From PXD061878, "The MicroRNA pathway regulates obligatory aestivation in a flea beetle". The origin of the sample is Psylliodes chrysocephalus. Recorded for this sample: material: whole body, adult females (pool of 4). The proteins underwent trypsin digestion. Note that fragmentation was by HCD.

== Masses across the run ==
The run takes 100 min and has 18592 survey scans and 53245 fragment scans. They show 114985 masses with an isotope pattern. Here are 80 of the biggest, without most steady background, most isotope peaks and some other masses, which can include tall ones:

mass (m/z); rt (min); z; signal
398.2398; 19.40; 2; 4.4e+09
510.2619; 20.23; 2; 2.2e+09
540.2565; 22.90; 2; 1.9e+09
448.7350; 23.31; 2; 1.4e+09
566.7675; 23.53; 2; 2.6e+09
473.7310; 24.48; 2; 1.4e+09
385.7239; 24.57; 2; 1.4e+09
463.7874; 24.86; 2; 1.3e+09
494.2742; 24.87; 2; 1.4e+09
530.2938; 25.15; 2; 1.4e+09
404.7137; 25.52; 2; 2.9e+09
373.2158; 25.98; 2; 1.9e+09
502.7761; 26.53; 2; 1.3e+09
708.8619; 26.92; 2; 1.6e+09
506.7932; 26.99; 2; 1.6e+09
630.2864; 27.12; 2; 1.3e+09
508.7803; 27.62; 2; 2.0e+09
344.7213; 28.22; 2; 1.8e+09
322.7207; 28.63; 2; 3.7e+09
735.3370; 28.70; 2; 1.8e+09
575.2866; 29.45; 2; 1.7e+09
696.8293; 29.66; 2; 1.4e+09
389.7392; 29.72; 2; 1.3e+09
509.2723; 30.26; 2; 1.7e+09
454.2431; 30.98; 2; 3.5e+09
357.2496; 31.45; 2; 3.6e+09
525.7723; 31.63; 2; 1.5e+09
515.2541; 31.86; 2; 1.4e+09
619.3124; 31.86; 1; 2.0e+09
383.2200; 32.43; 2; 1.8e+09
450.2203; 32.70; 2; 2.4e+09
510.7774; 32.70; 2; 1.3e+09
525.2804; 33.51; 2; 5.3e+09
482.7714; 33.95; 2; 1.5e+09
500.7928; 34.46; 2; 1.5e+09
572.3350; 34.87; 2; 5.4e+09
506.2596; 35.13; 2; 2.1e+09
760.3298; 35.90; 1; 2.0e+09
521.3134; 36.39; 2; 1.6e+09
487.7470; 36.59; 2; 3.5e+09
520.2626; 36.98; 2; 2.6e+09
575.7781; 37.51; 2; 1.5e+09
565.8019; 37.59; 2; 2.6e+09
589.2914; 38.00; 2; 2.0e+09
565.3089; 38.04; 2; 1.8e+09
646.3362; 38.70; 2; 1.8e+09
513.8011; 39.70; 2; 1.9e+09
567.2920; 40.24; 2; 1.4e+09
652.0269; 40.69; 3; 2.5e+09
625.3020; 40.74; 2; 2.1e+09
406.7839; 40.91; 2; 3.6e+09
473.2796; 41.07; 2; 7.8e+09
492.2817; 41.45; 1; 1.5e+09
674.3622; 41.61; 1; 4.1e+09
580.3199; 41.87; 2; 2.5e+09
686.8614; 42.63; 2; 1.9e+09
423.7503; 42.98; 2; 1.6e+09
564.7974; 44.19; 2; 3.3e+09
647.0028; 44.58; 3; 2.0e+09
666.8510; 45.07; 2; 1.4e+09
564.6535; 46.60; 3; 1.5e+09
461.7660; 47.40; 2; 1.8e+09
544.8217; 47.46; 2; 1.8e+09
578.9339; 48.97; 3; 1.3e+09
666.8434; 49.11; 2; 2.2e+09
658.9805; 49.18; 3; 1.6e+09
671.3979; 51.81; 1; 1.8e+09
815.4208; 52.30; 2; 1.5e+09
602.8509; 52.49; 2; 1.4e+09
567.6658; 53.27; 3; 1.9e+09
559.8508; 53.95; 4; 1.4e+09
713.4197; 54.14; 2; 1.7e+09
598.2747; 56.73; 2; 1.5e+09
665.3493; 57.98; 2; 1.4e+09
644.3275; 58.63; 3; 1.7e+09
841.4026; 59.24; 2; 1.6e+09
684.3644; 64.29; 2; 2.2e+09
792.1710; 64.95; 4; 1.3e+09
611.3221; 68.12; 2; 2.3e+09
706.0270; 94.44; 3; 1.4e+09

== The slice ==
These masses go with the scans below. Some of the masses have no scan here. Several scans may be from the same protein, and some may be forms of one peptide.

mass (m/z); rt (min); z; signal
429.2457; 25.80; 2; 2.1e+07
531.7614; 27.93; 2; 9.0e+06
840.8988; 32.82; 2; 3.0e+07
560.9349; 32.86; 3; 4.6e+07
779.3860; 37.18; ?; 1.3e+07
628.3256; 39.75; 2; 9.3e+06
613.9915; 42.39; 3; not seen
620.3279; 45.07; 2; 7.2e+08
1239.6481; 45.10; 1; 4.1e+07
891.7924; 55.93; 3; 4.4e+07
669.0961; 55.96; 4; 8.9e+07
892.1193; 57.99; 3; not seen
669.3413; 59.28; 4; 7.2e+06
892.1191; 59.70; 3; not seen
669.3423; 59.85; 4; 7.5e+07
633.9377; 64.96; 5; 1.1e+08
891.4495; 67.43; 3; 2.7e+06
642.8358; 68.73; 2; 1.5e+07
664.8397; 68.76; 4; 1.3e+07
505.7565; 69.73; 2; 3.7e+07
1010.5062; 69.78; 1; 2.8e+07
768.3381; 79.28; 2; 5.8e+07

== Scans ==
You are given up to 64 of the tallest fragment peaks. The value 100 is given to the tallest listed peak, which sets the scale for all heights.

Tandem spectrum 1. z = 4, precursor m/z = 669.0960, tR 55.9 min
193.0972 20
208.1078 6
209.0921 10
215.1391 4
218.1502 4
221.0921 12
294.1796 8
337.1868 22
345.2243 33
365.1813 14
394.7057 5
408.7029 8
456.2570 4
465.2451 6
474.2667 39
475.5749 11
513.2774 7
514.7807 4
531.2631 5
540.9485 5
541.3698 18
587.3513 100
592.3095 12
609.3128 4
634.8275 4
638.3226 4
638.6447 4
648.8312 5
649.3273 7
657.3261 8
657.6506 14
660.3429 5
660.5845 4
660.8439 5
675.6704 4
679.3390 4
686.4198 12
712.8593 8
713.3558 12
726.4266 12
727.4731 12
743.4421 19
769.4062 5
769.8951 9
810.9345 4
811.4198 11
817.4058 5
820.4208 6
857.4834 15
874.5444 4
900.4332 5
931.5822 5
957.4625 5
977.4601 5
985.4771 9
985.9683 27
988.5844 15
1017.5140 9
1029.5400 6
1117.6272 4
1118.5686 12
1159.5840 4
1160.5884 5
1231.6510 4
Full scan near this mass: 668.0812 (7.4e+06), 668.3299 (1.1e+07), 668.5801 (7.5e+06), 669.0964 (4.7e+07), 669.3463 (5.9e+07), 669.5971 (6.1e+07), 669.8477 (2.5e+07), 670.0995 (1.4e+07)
Labelled peaks: 345.22: y3 | 474.27: y4 | 587.35: y5 | 294.18: y5^2 | 686.42: y6 | 743.44: y7 | 857.48: y8 | 1017.51: y9 | 1118.57: y10 | 1231.65: y11 | 456.26: y4-18 | 208.11: b2-18 | 209.09: b2-17 | 365.18: b4-17 | 592.31: b6-18 | 679.34: b7-18 | 408.70: b8-18^2 | 465.25: b9-18^2 | 1029.54: b10-17 | 514.78: b10-18^2 | 1159.58: b11-18 | 648.83: b12-18^2 | 649.33: b12-17^2 | 712.86: b13-18^2 | 713.36: b13-17^2 | 769.41: b14-18^2 | 769.90: b14-17^2 | 820.42: b15-17^2 | 900.43: b16-17^2 | 957.46: b17-17^2 | 985.48: b18-18^2 | 985.97: b18-17^2 | 215.14: internal LT | 1160.59: b11-18 iso1
Peptide call: QPGVIDSHLVMHQLTC(+57.02)NGVLEGIR
ID confidence: 0.90

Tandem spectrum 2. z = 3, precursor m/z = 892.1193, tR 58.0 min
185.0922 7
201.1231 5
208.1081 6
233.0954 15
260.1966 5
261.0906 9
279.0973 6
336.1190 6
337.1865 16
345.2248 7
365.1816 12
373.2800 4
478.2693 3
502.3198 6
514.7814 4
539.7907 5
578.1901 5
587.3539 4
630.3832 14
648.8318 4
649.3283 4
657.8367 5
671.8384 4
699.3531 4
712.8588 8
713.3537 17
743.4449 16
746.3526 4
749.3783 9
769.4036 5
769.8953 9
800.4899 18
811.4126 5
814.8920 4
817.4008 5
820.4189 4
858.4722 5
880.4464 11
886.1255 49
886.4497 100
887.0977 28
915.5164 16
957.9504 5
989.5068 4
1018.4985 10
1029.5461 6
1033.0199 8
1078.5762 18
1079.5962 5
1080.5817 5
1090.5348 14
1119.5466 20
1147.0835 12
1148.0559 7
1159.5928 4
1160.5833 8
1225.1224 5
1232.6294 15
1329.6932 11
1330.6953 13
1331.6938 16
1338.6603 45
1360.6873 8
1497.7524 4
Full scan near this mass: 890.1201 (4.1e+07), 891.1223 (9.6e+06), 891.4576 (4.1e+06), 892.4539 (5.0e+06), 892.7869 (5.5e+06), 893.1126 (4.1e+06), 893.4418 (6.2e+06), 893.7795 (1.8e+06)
Against scan 1, this peptide measures about 0.98 Da heavier. Recurring here: that scan's y3, y5 and y7. Moved by the same mass: scan 1's y8 to 858.47, y9 to 1018.50, y10 to 1119.55, y11 to 1232.63.
Labelled peaks: 345.22: y3 | 587.35: y5 | 743.44: y7 | 858.47: y8 | 1018.50: y9 | 1119.55: y10 | 1232.63: y11 | 1360.69: y12 | 1497.75: y13 | 749.38: y13^2 | 814.89: y14^2 | 989.51: y17^2 | 1033.02: y18^2 | 1090.53: y19^2 | 1147.08: y20^2 | 1225.12: y22^2 | 657.84: b12^2 | 671.84: y12-18^2 | 208.11: b2-18 | 365.18: b4-17 | 478.27: b5-17 | 1029.55: b10-17 | 514.78: b10-18^2 | 1159.59: b11-18 | 1160.58: b11-17 | 648.83: b12-18^2 | 649.33: b12-17^2 | 712.86: b13-18^2 | 713.35: b13-17^2 | 769.40: b14-18^2 | 769.90: b14-17^2 | 820.42: b15-17^2 | 957.95: b17-17^2 | 886.13: parent-18^3 | 886.45: parent-17^3
Peptide call: QPGVIDSHLVMHQLTC(+57.02)N(+0.98)GVLEGIR
ID confidence: 0.99

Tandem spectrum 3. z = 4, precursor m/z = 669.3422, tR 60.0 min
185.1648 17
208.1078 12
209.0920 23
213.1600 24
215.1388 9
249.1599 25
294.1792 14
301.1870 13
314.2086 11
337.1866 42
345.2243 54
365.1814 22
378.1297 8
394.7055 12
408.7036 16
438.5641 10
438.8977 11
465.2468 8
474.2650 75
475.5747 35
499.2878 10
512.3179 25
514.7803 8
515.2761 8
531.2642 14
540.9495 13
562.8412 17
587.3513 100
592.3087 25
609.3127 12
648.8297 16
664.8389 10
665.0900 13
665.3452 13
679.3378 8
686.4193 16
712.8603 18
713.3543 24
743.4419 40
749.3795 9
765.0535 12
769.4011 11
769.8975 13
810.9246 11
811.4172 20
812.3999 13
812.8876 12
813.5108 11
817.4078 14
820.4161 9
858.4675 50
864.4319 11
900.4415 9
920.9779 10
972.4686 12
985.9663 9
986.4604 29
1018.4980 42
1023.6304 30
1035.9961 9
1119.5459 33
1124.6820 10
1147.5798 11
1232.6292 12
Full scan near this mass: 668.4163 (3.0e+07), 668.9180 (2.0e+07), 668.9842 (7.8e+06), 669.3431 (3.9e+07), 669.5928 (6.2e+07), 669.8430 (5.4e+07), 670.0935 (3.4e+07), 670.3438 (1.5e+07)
The same neutral mass as scan 2, at another charge, but 2 min later. Shared peaks include scan 2's y3, y5, y7, y8, y9, y10, y11 and y13^2.
Labelled peaks: 345.22: y3 | 474.27: y4 | 587.35: y5 | 294.18: y5^2 | 686.42: y6 | 743.44: y7 | 858.47: y8 | 1018.50: y9 | 1119.55: y10 | 1232.63: y11 | 749.38: y13^2 | 864.43: y15^2 | 920.98: y16^2 | 765.05: y20^3 | 208.11: b2-18 | 209.09: b2-17 | 365.18: b4-17 | 592.31: b6-18 | 679.34: b7-18 | 408.70: b8-18^2 | 465.25: b9-18^2 | 514.78: b10-18^2 | 515.28: b10-17^2 | 648.83: b12-18^2 | 712.86: b13-18^2 | 713.35: b13-17^2 | 769.40: b14-18^2 | 769.90: b14-17^2 | 820.42: b15-17^2 | 985.97: b18-18^2 | 986.46: b18-17^2 | 1036.00: b19-17^2 | 664.84: parent-18^4 | 665.09: parent-17^4 | 185.16: internal VI-28 | 213.16: internal VI | 215.14: internal LT | 665.35: parent-17^4 iso1
Peptide call: QPGVIDSHLVMHQLTC(+57.02)N(+0.98)GVLEGIR
ID confidence: 0.99

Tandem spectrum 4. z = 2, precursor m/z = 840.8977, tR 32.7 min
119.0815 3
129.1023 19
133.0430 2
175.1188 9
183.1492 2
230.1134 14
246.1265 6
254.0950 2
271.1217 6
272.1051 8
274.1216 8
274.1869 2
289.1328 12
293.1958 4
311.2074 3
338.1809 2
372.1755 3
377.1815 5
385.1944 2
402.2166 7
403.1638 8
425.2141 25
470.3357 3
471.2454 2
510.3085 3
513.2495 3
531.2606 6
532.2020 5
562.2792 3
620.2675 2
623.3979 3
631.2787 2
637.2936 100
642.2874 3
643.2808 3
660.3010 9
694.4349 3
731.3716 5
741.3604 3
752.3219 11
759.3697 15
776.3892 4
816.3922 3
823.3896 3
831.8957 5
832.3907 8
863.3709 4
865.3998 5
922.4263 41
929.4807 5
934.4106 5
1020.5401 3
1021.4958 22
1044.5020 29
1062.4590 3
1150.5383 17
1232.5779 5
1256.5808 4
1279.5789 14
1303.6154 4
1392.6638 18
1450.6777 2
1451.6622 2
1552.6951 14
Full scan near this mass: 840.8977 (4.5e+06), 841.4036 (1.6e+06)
Labelled peaks: 175.12: y1 | 338.18: y2 | 425.21: y3 | 637.29: y5 | 752.32: y6 | 865.40: y7 | 922.43: y8 | 1021.50: y9 | 1150.54: y10 | 1279.58: y11 | 1392.66: y12 | 1552.70: y13 | 289.13: b2 | 402.22: b3 | 531.26: b4 | 660.30: b5 | 759.37: b6 | 816.39: b7 | 929.48: b8 | 1044.50: b9 | 1256.58: b11 | 620.27: y5-17 | 271.12: b2-18 | 272.11: b2-17 | 385.19: b3-17 | 513.25: b4-18 | 642.29: b5-18 | 643.28: b5-17 | 741.36: b6-18 | 562.28: b10-18^2 | 731.37: a6 | 831.90: parent-18^2 | 832.39: parent-17^2 | 246.13: internal C(+57.02)L-28 | 274.12: internal C(+57.02)L | 372.18: internal LEE | 403.16: internal C(+57.02)LE | 471.25: internal LEEV | 133.04: imm(C(cam))
Peptide call: KC(+57.02)LEEVGLDPDSYR
ID confidence: 0.99

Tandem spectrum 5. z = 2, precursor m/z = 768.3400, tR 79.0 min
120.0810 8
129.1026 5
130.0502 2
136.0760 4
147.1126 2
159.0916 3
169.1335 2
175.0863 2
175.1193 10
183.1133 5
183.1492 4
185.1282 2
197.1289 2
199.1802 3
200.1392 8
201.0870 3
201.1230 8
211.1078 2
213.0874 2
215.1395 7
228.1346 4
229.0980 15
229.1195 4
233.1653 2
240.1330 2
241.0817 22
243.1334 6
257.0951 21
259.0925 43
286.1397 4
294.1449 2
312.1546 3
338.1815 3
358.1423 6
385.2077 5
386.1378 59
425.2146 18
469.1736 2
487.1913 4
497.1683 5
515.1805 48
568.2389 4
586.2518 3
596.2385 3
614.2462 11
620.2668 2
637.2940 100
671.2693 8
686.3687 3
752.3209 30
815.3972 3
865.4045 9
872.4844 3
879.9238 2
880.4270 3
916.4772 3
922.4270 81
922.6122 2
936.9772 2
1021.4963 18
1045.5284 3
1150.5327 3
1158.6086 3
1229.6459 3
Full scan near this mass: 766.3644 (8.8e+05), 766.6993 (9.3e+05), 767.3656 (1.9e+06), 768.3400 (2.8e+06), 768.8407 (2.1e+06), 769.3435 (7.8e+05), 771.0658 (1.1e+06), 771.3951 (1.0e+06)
Against scan 4, the neutral mass is about 145.12 Da lighter. The peaks in common include scan 4's y2, y3, y5, y6, y7, y8, y9 and y10. Moved by the same mass: that scan's b3 to 257.10 (b2 here), b4 to 386.14 (b3 here), b5 to 515.18 (b4 here), b6 to 614.25 (b5 here), b7 to 671.27 (b6 here).
Labelled peaks: 175.12: y1 | 338.18: y2 | 425.21: y3 | 637.29: y5 | 752.32: y6 | 865.40: y7 | 922.43: y8 | 1021.50: y9 | 1150.53: y10 | 257.10: b2 | 386.14: b3 | 515.18: b4 | 614.25: b5 | 671.27: b6 | 620.27: y5-17 | 497.17: b4-18 | 596.24: b5-18 | 229.10: a2 | 358.14: a3 | 586.25: a5 | 201.12: internal EV-28 | 211.11: internal EV-18 | 213.09: internal DP | 215.14: internal LE-28 | 229.12: internal EV | 241.08: internal EE-18 | 243.13: internal LE | 259.09: internal EE | 286.14: internal EVG | 385.21: internal VGLD | 136.08: imm(Y)
Peptide call: C(+39.99)LEEVGLDPDSYR
ID confidence: 0.75

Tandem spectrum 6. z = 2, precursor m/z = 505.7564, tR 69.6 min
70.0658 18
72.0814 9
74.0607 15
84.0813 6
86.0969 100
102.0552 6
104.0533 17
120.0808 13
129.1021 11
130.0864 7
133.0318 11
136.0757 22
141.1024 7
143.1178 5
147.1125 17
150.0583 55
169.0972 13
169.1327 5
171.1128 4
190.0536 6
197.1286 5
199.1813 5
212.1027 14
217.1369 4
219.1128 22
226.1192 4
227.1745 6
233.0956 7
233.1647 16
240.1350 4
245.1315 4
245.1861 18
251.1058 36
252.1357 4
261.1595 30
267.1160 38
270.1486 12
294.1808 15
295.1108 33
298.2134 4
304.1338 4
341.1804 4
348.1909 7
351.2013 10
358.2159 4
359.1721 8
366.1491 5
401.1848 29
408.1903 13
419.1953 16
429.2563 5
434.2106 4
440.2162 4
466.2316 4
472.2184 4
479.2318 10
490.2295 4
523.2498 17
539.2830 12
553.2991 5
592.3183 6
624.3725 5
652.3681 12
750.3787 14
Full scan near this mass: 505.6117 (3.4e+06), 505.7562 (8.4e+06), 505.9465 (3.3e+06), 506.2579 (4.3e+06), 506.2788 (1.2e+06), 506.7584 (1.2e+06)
Labelled peaks: 150.06: y1 | 251.11: y2 | 419.20: y4 | 490.23: y5 | 295.11: b2 | 408.19: b3 | 592.32: b5 | 233.10: y2-18 | 304.13: y3-18 | 401.18: y4-18 | 472.22: y5-18 | 267.12: a2 | 141.10: internal AP-28 | 169.10: internal AP | 199.18: internal IL-28 | 217.14: internal MI-28 | 227.17: internal IL | 240.14: internal APA | 245.13: internal MI | 298.21: internal ILA | 341.18: internal APAT | 358.22: internal MIL | 70.07: imm(P) | 74.06: imm(T) | 86.10: imm(L/I) | 104.05: imm(M) | 136.08: imm(Y)
Peptide call: YMILAPATM
ID confidence: 0.99

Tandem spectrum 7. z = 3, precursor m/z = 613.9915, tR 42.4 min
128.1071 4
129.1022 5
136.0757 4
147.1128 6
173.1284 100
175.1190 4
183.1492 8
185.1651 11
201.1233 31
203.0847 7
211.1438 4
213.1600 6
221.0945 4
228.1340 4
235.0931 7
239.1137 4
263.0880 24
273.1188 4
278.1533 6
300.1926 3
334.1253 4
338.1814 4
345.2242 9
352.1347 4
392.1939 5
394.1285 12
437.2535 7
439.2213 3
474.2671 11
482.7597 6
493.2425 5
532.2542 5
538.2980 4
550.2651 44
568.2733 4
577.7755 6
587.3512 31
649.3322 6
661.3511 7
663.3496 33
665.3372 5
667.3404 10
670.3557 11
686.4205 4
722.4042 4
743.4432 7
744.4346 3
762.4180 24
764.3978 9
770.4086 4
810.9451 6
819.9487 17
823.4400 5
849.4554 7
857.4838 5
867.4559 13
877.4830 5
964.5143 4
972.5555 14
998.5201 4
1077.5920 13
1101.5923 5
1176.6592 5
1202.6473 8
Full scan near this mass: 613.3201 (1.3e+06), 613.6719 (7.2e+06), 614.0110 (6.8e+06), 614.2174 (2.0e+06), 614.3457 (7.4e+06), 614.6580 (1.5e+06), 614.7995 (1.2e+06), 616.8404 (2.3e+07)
Against scan 1, the neutral mass is about 833.40 Da lighter. Recurring here: scan 1's y3, y4, y5, y6, y7 and y8.
Labelled peaks: 175.12: y1 | 345.22: y3 | 474.27: y4 | 587.35: y5 | 686.42: y6 | 743.44: y7 | 857.48: y8 | 213.16: b2 | 722.40: b6 | 577.78: b10^2 | 185.17: a2
Peptide call: LVMHQLTC(+57.02)NGVLEGIR
ID confidence: 0.99

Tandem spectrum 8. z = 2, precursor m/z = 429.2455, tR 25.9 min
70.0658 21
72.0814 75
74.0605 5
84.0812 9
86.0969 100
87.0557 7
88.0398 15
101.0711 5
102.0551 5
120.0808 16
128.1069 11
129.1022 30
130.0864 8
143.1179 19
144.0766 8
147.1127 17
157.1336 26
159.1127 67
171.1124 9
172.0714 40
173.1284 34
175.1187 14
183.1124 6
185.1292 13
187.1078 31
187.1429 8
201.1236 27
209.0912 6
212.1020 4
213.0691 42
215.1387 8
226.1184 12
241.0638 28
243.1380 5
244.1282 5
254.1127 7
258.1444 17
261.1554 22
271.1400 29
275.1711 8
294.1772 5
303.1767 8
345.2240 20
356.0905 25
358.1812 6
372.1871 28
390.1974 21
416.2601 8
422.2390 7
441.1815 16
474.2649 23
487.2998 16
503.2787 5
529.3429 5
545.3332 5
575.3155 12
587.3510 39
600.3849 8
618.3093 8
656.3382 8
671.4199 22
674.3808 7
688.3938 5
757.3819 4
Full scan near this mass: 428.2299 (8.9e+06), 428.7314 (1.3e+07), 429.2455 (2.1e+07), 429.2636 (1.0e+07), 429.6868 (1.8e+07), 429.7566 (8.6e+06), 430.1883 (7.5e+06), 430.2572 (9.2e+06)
Compared with scan 7, the neutral mass is about 982.48 Da lighter. The peaks in common include that scan's y1, y3, y4 and y5.
Labelled peaks: 175.12: y1 | 345.22: y3 | 474.26: y4 | 587.35: y5 | 294.18: y5^2 | 172.07: b2 | 271.14: b3 | 254.11: b3-17 | 87.06: a1 | 144.08: a2 | 72.08: imm(V) | 86.10: imm(L/I) | 102.06: imm(E)
Peptide call: NGVLEGIR
ID confidence: 0.95

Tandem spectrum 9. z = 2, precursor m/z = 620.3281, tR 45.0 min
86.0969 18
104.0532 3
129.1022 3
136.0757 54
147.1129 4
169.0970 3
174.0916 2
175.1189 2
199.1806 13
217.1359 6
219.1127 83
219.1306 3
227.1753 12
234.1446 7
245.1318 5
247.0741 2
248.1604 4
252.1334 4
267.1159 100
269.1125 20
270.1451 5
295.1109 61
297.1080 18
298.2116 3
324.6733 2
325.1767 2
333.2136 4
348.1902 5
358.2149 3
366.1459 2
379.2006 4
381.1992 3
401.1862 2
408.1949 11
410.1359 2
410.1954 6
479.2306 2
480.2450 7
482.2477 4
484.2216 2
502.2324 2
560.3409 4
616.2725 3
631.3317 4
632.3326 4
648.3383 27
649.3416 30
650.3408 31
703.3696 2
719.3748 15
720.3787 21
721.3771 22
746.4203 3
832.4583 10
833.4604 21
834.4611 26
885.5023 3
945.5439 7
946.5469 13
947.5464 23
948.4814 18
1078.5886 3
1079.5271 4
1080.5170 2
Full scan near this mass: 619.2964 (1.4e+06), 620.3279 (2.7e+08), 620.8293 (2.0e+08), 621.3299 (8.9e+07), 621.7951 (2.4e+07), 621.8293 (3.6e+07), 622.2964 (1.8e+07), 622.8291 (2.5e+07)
Against scan 6, the neutral mass is about 229.14 Da heavier. The peaks in common include that scan's b2 and b3. Moved by the same mass: that scan's y1 to 379.20 (y3 here), y2 to 480.25 (y4 here), y4 to 648.34 (y6 here), y5 to 719.37 (y7 here).
Labelled peaks: 147.11: y1 | 248.16: y2 | 379.20: y3 | 480.25: y4 | 648.34: y6 | 324.67: y6^2 | 719.37: y7 | 832.46: y8 | 945.54: y9 | 295.11: b2 | 408.19: b3 | 129.10: y1-18 | 267.12: a2 | 169.10: internal AP | 199.18: internal IL-28 | 217.14: internal MI-28 | 227.18: internal IL | 245.13: internal MI | 252.13: internal PAT-18 | 270.15: internal PAT | 298.21: internal ILA | 358.21: internal MIL | 401.19: internal PATM | 502.23: internal PATMT | 86.10: imm(L/I) | 104.05: imm(M) | 136.08: imm(Y)
Peptide call: YMILAPATMTK
ID confidence: 0.99

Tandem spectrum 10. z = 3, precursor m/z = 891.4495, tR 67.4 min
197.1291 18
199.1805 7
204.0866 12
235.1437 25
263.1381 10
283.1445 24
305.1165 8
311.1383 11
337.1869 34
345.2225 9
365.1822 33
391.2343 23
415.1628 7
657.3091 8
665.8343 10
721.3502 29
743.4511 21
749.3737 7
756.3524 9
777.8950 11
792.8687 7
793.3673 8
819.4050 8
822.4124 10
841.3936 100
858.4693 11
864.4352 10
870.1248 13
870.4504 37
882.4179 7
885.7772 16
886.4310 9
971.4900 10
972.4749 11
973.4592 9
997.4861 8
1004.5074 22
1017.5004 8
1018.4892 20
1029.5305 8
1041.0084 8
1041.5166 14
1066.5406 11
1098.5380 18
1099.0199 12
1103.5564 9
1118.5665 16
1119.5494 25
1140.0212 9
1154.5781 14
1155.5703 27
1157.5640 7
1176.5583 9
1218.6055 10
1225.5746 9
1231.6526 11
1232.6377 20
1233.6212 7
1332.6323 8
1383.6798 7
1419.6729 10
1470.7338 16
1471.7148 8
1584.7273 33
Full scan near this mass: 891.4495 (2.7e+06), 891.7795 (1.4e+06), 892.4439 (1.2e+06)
Relative to scan 1, the neutral mass is about 1.03 Da lighter. The peaks in common include scan 1's y3, y7, y9, y10 and y11.
Labelled peaks: 345.22: y3 | 743.45: y7 | 1017.50: y9 | 1118.57: y10 | 1231.65: y11 | 822.41: y14^2 | 1154.58: y20^2 | 1232.64: y22^2 | 365.18: b4 | 1029.53: b10 | 1176.56: b11 | 657.31: b12^2 | 721.35: b13^2 | 777.90: b14^2 | 819.41: b15-18^2 | 1155.57: b21-18^2 | 337.19: a4 | 885.78: parent-17^3
Peptide call: (-17.03)-QPGVIDSHLVM(+15.99)HQLTC(+57.02)NGVLEGIR
ID confidence: 0.90

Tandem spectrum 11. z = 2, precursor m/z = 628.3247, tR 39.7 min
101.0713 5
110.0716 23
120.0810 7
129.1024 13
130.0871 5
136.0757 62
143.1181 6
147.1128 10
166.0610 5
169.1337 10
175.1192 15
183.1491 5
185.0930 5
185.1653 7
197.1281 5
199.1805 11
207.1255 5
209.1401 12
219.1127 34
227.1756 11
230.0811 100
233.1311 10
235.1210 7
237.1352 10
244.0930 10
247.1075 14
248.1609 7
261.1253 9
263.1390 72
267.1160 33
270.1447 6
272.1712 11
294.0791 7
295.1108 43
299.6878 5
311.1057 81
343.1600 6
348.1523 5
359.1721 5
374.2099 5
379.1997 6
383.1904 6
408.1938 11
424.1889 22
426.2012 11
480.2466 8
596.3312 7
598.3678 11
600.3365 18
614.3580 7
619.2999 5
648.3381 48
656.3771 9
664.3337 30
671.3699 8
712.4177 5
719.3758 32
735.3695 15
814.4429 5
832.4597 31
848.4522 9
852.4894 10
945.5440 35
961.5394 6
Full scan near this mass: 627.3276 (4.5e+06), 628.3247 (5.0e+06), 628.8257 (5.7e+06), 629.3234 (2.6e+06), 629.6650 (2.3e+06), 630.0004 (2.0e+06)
Against scan 9, this peptide measures about 15.99 Da heavier. Shared peaks include scan 9's y1, y2, y3, y4, y6, y7, y8 and y9. Shifted by that mass: scan 9's b2 to 311.11, b3 to 424.19.
Labelled peaks: 147.11: y1 | 248.16: y2 | 379.20: y3 | 480.25: y4 | 648.34: y6 | 719.38: y7 | 832.46: y8 | 945.54: y9 | 311.11: b2 | 424.19: b3 | 129.10: y1-18 | 130.09: y1-17 | 814.44: y8-18 | 247.11: b2-64 | 270.14: internal PAT | 374.21: internal M(+15.99)IL | 136.08: imm(Y)
Peptide call: YM(+15.99)ILAPATMTK
ID confidence: 0.99

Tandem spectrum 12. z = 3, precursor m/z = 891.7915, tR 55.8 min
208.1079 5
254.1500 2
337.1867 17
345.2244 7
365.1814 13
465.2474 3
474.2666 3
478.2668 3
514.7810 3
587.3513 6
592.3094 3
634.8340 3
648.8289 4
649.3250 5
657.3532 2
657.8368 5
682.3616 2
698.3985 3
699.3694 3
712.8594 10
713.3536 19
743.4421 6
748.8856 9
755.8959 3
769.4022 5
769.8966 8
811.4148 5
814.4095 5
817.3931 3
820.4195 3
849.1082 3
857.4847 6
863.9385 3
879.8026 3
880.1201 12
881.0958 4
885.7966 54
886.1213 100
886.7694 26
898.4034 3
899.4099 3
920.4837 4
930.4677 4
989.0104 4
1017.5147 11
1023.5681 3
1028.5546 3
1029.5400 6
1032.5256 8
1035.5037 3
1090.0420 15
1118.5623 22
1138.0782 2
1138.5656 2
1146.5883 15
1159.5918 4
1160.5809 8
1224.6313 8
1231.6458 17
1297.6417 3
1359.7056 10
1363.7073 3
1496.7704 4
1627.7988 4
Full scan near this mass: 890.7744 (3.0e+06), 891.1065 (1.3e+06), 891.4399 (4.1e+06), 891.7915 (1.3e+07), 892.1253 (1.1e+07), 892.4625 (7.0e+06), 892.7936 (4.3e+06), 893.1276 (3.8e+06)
Same neutral mass as scan 1, at another charge and at about the same time. Recurring here: scan 1's y3, y4, y5, y7, y8, y9, y10 and y11.
Labelled peaks: 345.22: y3 | 474.27: y4 | 587.35: y5 | 743.44: y7 | 857.48: y8 | 1017.51: y9 | 1118.56: y10 | 1231.65: y11 | 1359.71: y12 | 1496.77: y13 | 748.89: y13^2 | 1627.80: y14 | 814.41: y14^2 | 863.94: y15^2 | 920.48: y16^2 | 989.01: y17^2 | 1032.53: y18^2 | 1090.04: y19^2 | 1146.59: y20^2 | 1224.63: y22^2 | 849.11: y23^3 | 657.84: b12^2 | 1138.08: y20-17^2 | 208.11: b2-18 | 365.18: b4-17 | 478.27: b5-17 | 592.31: b6-18 | 930.47: b9-17 | 465.25: b9-18^2 | 1028.55: b10-18 | 1029.54: b10-17 | 514.78: b10-18^2 | 1159.59: b11-18 | 1160.58: b11-17 | 1297.64: b12-17 | 648.83: b12-18^2 | 649.33: b12-17^2 | 712.86: b13-18^2 | 713.35: b13-17^2 | 769.40: b14-18^2 | 769.90: b14-17^2 | 820.42: b15-17^2 | 1035.50: b19-17^2 | 885.80: parent-18^3 | 886.12: parent-17^3 | 254.15: internal PGV
Peptide call: QPGVIDSHLVMHQLTC(+57.02)NGVLEGIR
ID confidence: 0.99

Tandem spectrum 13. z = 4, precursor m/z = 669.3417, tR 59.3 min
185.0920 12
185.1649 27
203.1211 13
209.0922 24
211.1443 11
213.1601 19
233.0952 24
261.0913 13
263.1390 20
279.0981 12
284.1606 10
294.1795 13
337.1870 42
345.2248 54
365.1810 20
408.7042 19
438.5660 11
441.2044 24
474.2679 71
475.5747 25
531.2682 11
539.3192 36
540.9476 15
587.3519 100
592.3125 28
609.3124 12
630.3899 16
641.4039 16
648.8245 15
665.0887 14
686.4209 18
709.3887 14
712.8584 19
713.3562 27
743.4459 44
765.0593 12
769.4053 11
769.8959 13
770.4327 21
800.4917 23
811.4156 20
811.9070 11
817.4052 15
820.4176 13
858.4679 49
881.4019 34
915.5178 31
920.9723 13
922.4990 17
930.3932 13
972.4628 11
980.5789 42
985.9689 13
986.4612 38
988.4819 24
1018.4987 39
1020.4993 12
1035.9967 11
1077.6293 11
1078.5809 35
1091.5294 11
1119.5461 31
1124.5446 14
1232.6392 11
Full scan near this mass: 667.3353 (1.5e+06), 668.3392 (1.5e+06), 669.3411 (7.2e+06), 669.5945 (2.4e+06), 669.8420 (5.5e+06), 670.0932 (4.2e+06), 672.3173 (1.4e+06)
The same neutral mass as scan 2, at another charge. The peaks in common include that scan's y3, y5, y7, y8, y9, y10 and y11.
Labelled peaks: 345.22: y3 | 474.27: y4 | 587.35: y5 | 294.18: y5^2 | 686.42: y6 | 743.45: y7 | 858.47: y8 | 1018.50: y9 | 1119.55: y10 | 1232.64: y11 | 920.97: y16^2 | 765.06: y20^3 | 209.09: b2-17 | 365.18: b4-17 | 592.31: b6-18 | 408.70: b8-18^2 | 648.82: b12-18^2 | 712.86: b13-18^2 | 713.36: b13-17^2 | 769.41: b14-18^2 | 769.90: b14-17^2 | 820.42: b15-17^2 | 985.97: b18-18^2 | 986.46: b18-17^2 | 1036.00: b19-17^2 | 665.09: parent-17^4 | 185.16: internal VI-28 | 213.16: internal VI
Peptide call: QPGVIDSHLVMHQLTC(+57.02)N(+0.98)GVLEGIR
ID confidence: 0.90

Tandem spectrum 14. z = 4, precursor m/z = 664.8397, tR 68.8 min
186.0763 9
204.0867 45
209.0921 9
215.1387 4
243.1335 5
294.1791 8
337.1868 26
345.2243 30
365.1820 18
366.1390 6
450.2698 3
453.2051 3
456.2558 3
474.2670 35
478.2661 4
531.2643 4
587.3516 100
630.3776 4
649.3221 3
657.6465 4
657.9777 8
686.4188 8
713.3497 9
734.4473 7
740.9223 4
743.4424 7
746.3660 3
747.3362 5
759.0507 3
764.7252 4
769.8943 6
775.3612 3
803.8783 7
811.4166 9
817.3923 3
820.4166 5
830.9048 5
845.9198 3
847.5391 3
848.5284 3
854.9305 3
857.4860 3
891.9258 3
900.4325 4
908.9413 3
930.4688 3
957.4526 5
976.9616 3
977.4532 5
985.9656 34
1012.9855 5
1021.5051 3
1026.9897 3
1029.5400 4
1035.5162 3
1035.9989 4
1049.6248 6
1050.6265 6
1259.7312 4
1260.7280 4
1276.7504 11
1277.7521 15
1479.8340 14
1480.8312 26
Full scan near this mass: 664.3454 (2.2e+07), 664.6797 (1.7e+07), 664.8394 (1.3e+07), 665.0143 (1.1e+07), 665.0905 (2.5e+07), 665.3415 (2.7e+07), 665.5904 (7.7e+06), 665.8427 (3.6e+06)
Relative to scan 10, the neutral mass is about 16.00 Da lighter. The peaks in common include scan 10's b4, b10, y3 and y7. Moved by the same mass, divided by the ion's charge: scan 10's b12^2 to 649.32, b13^2 to 713.35, b14^2 to 769.89.
Labelled peaks: 345.22: y3 | 474.27: y4 | 587.35: y5 | 294.18: y5^2 | 686.42: y6 | 743.44: y7 | 857.49: y8 | 764.73: y20^3 | 209.09: b2 | 365.18: b4 | 478.27: b5 | 817.39: b8 | 930.47: b9 | 1029.54: b10 | 649.32: b12^2 | 713.35: b13^2 | 769.89: b14^2 | 820.42: b15^2 | 900.43: b16^2 | 957.45: b17^2 | 985.97: b18^2 | 657.65: b18^3 | 456.26: y4-18 | 854.93: y15-18^2 | 811.42: b15-18^2 | 891.93: b16-17^2 | 976.96: b18-18^2 | 977.45: b18-17^2 | 1026.99: b19-17^2 | 337.19: a4 | 450.27: a5 | 215.14: internal LT | 243.13: internal LE | 657.98: b18^3 iso1
Peptide call: (-17.03)-QPGVIDSHLVMHQLTC(+57.02)NGVLEGIR
ID confidence: 0.99

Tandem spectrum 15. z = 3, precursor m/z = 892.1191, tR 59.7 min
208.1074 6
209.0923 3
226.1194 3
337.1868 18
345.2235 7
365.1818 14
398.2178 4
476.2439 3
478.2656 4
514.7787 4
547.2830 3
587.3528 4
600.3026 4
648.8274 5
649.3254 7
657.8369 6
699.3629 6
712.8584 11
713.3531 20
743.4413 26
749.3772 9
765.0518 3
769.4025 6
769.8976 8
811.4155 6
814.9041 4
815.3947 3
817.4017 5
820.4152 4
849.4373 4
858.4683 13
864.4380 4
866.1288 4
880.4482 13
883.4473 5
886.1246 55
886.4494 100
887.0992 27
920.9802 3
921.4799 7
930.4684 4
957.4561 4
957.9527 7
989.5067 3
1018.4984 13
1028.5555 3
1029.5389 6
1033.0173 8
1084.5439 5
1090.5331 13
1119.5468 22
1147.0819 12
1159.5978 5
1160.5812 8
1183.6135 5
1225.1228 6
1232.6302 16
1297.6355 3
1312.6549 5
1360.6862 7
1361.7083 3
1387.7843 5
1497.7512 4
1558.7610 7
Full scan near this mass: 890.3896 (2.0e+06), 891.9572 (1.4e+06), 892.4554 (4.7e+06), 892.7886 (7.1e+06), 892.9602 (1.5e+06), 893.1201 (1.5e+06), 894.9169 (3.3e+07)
Same precursor as scan 2, but 2 min later. Shared peaks include scan 2's y13, y13^2, y14^2, y17^2, y18^2, y19^2, y20^2 and y22^2.
Labelled peaks: 345.22: y3 | 587.35: y5 | 743.44: y7 | 858.47: y8 | 1018.50: y9 | 1119.55: y10 | 1232.63: y11 | 1360.69: y12 | 1497.75: y13 | 749.38: y13^2 | 814.90: y14^2 | 864.44: y15^2 | 920.98: y16^2 | 989.51: y17^2 | 1033.02: y18^2 | 1090.53: y19^2 | 1147.08: y20^2 | 1225.12: y22^2 | 849.44: y23^3 | 226.12: b2 | 657.84: b12^2 | 208.11: b2-18 | 209.09: b2-17 | 365.18: b4-17 | 478.27: b5-17 | 930.47: b9-17 | 1028.56: b10-18 | 1029.54: b10-17 | 514.78: b10-18^2 | 1159.60: b11-18 | 1160.58: b11-17 | 1297.64: b12-17 | 648.83: b12-18^2 | 649.33: b12-17^2 | 712.86: b13-18^2 | 713.35: b13-17^2 | 769.40: b14-18^2 | 769.90: b14-17^2 | 820.42: b15-17^2 | 957.46: b17-18^2 | 957.95: b17-17^2 | 886.12: parent-18^3 | 886.45: parent-17^3 | 921.48: y16^2 iso1
Peptide call: QPGVIDSHLVMHQLTC(+57.02)N(+0.98)GVLEGIR
ID confidence: 0.99

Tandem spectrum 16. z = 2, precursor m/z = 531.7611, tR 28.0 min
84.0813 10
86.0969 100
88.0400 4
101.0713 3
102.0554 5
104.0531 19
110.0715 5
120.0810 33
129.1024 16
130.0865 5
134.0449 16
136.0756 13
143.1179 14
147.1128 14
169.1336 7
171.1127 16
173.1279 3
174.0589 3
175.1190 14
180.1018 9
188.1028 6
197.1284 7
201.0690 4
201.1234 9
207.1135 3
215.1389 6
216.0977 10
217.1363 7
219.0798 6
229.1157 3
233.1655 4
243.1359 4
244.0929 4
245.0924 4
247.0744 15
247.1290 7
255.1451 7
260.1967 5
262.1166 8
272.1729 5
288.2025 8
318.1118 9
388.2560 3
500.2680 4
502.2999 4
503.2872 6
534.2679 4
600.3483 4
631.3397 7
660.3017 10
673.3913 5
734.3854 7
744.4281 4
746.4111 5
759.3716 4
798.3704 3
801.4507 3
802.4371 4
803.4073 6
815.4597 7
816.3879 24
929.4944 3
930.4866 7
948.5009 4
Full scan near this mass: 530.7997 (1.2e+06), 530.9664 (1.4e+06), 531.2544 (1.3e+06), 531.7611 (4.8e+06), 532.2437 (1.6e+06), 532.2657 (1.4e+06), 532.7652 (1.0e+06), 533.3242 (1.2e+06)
Compared with scan 4, the neutral mass is about 618.27 Da lighter. The peaks in common include scan 4's b5, b6 and b7. Shifted by that mass: that scan's y6 to 134.04 (y1 here), y7 to 247.13 (y2 here).
Labelled peaks: 134.04: y1 | 247.13: y2 | 660.30: b5 | 759.37: b6 | 816.39: b7 | 229.12: y2-18 | 84.08: imm(K-17) | 86.10: imm(L/I) | 88.04: imm(D) | 102.06: imm(E)
Peptide call: KC(+57.02)LEEVGLD
ID confidence: 0.65

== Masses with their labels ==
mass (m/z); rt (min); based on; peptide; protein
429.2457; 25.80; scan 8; NGVLEGIR; Myosin heavy chain, muscle (A0A9P0CBR1)
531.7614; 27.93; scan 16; KC(+57.02)LEEVGLD (uncertain); Myosin heavy chain, muscle (A0A9P0CBR1), if the peptide is right
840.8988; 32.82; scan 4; KC(+57.02)LEEVGLDPDSYR; Myosin heavy chain, muscle (A0A9P0CBR1)
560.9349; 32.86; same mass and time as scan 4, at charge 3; KC(+57.02)LEEVGLDPDSYR; Myosin heavy chain, muscle (A0A9P0CBR1)
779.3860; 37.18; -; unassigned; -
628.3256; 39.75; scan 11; YM(+15.99)ILAPATMTK; Myosin heavy chain, muscle (A0A9P0CBR1)
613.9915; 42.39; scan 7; LVMHQLTC(+57.02)NGVLEGIR; Myosin heavy chain, muscle (A0A9P0CBR1)
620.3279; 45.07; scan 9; YMILAPATMTK; Myosin heavy chain, muscle (A0A9P0CBR1)
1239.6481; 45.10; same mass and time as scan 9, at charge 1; YMILAPATMTK; Myosin heavy chain, muscle (A0A9P0CBR1)
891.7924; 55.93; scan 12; QPGVIDSHLVMHQLTC(+57.02)NGVLEGIR; Myosin heavy chain, muscle (A0A9P0CBR1)
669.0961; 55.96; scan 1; QPGVIDSHLVMHQLTC(+57.02)NGVLEGIR; Myosin heavy chain, muscle (A0A9P0CBR1)
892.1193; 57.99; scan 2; QPGVIDSHLVMHQLTC(+57.02)N(+0.98)GVLEGIR; Myosin heavy chain, muscle (A0A9P0CBR1)
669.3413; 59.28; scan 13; QPGVIDSHLVMHQLTC(+57.02)N(+0.98)GVLEGIR; Myosin heavy chain, muscle (A0A9P0CBR1)
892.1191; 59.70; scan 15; QPGVIDSHLVMHQLTC(+57.02)N(+0.98)GVLEGIR; Myosin heavy chain, muscle (A0A9P0CBR1)
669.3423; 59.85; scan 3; QPGVIDSHLVMHQLTC(+57.02)N(+0.98)GVLEGIR; Myosin heavy chain, muscle (A0A9P0CBR1)
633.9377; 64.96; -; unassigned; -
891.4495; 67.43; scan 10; (-17.03)-QPGVIDSHLVM(+15.99)HQLTC(+57.02)NGVLEGIR; Myosin heavy chain, muscle (A0A9P0CBR1)
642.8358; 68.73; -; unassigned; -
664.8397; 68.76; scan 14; (-17.03)-QPGVIDSHLVMHQLTC(+57.02)NGVLEGIR; Myosin heavy chain, muscle (A0A9P0CBR1)
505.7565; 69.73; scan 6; YMILAPATM; Myosin heavy chain, muscle (A0A9P0CBR1)
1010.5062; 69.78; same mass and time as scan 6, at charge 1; YMILAPATM; Myosin heavy chain, muscle (A0A9P0CBR1)
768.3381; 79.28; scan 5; C(+39.99)LEEVGLDPDSYR (uncertain); Myosin heavy chain, muscle (A0A9P0CBR1), if the peptide is right

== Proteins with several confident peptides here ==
- Scans 1, 2, 3, 4, 6, 7, 8, 9, 10, 11, 12, 13, 14 and 15: 6 peptides of Myosin heavy chain, muscle (PSYICH_LOCUS1747, A0A9P0CBR1). These scans cover residues 679-702, 721-731 and 741-754 of its 1962 residues. Scans 5 and 16 may belong here too.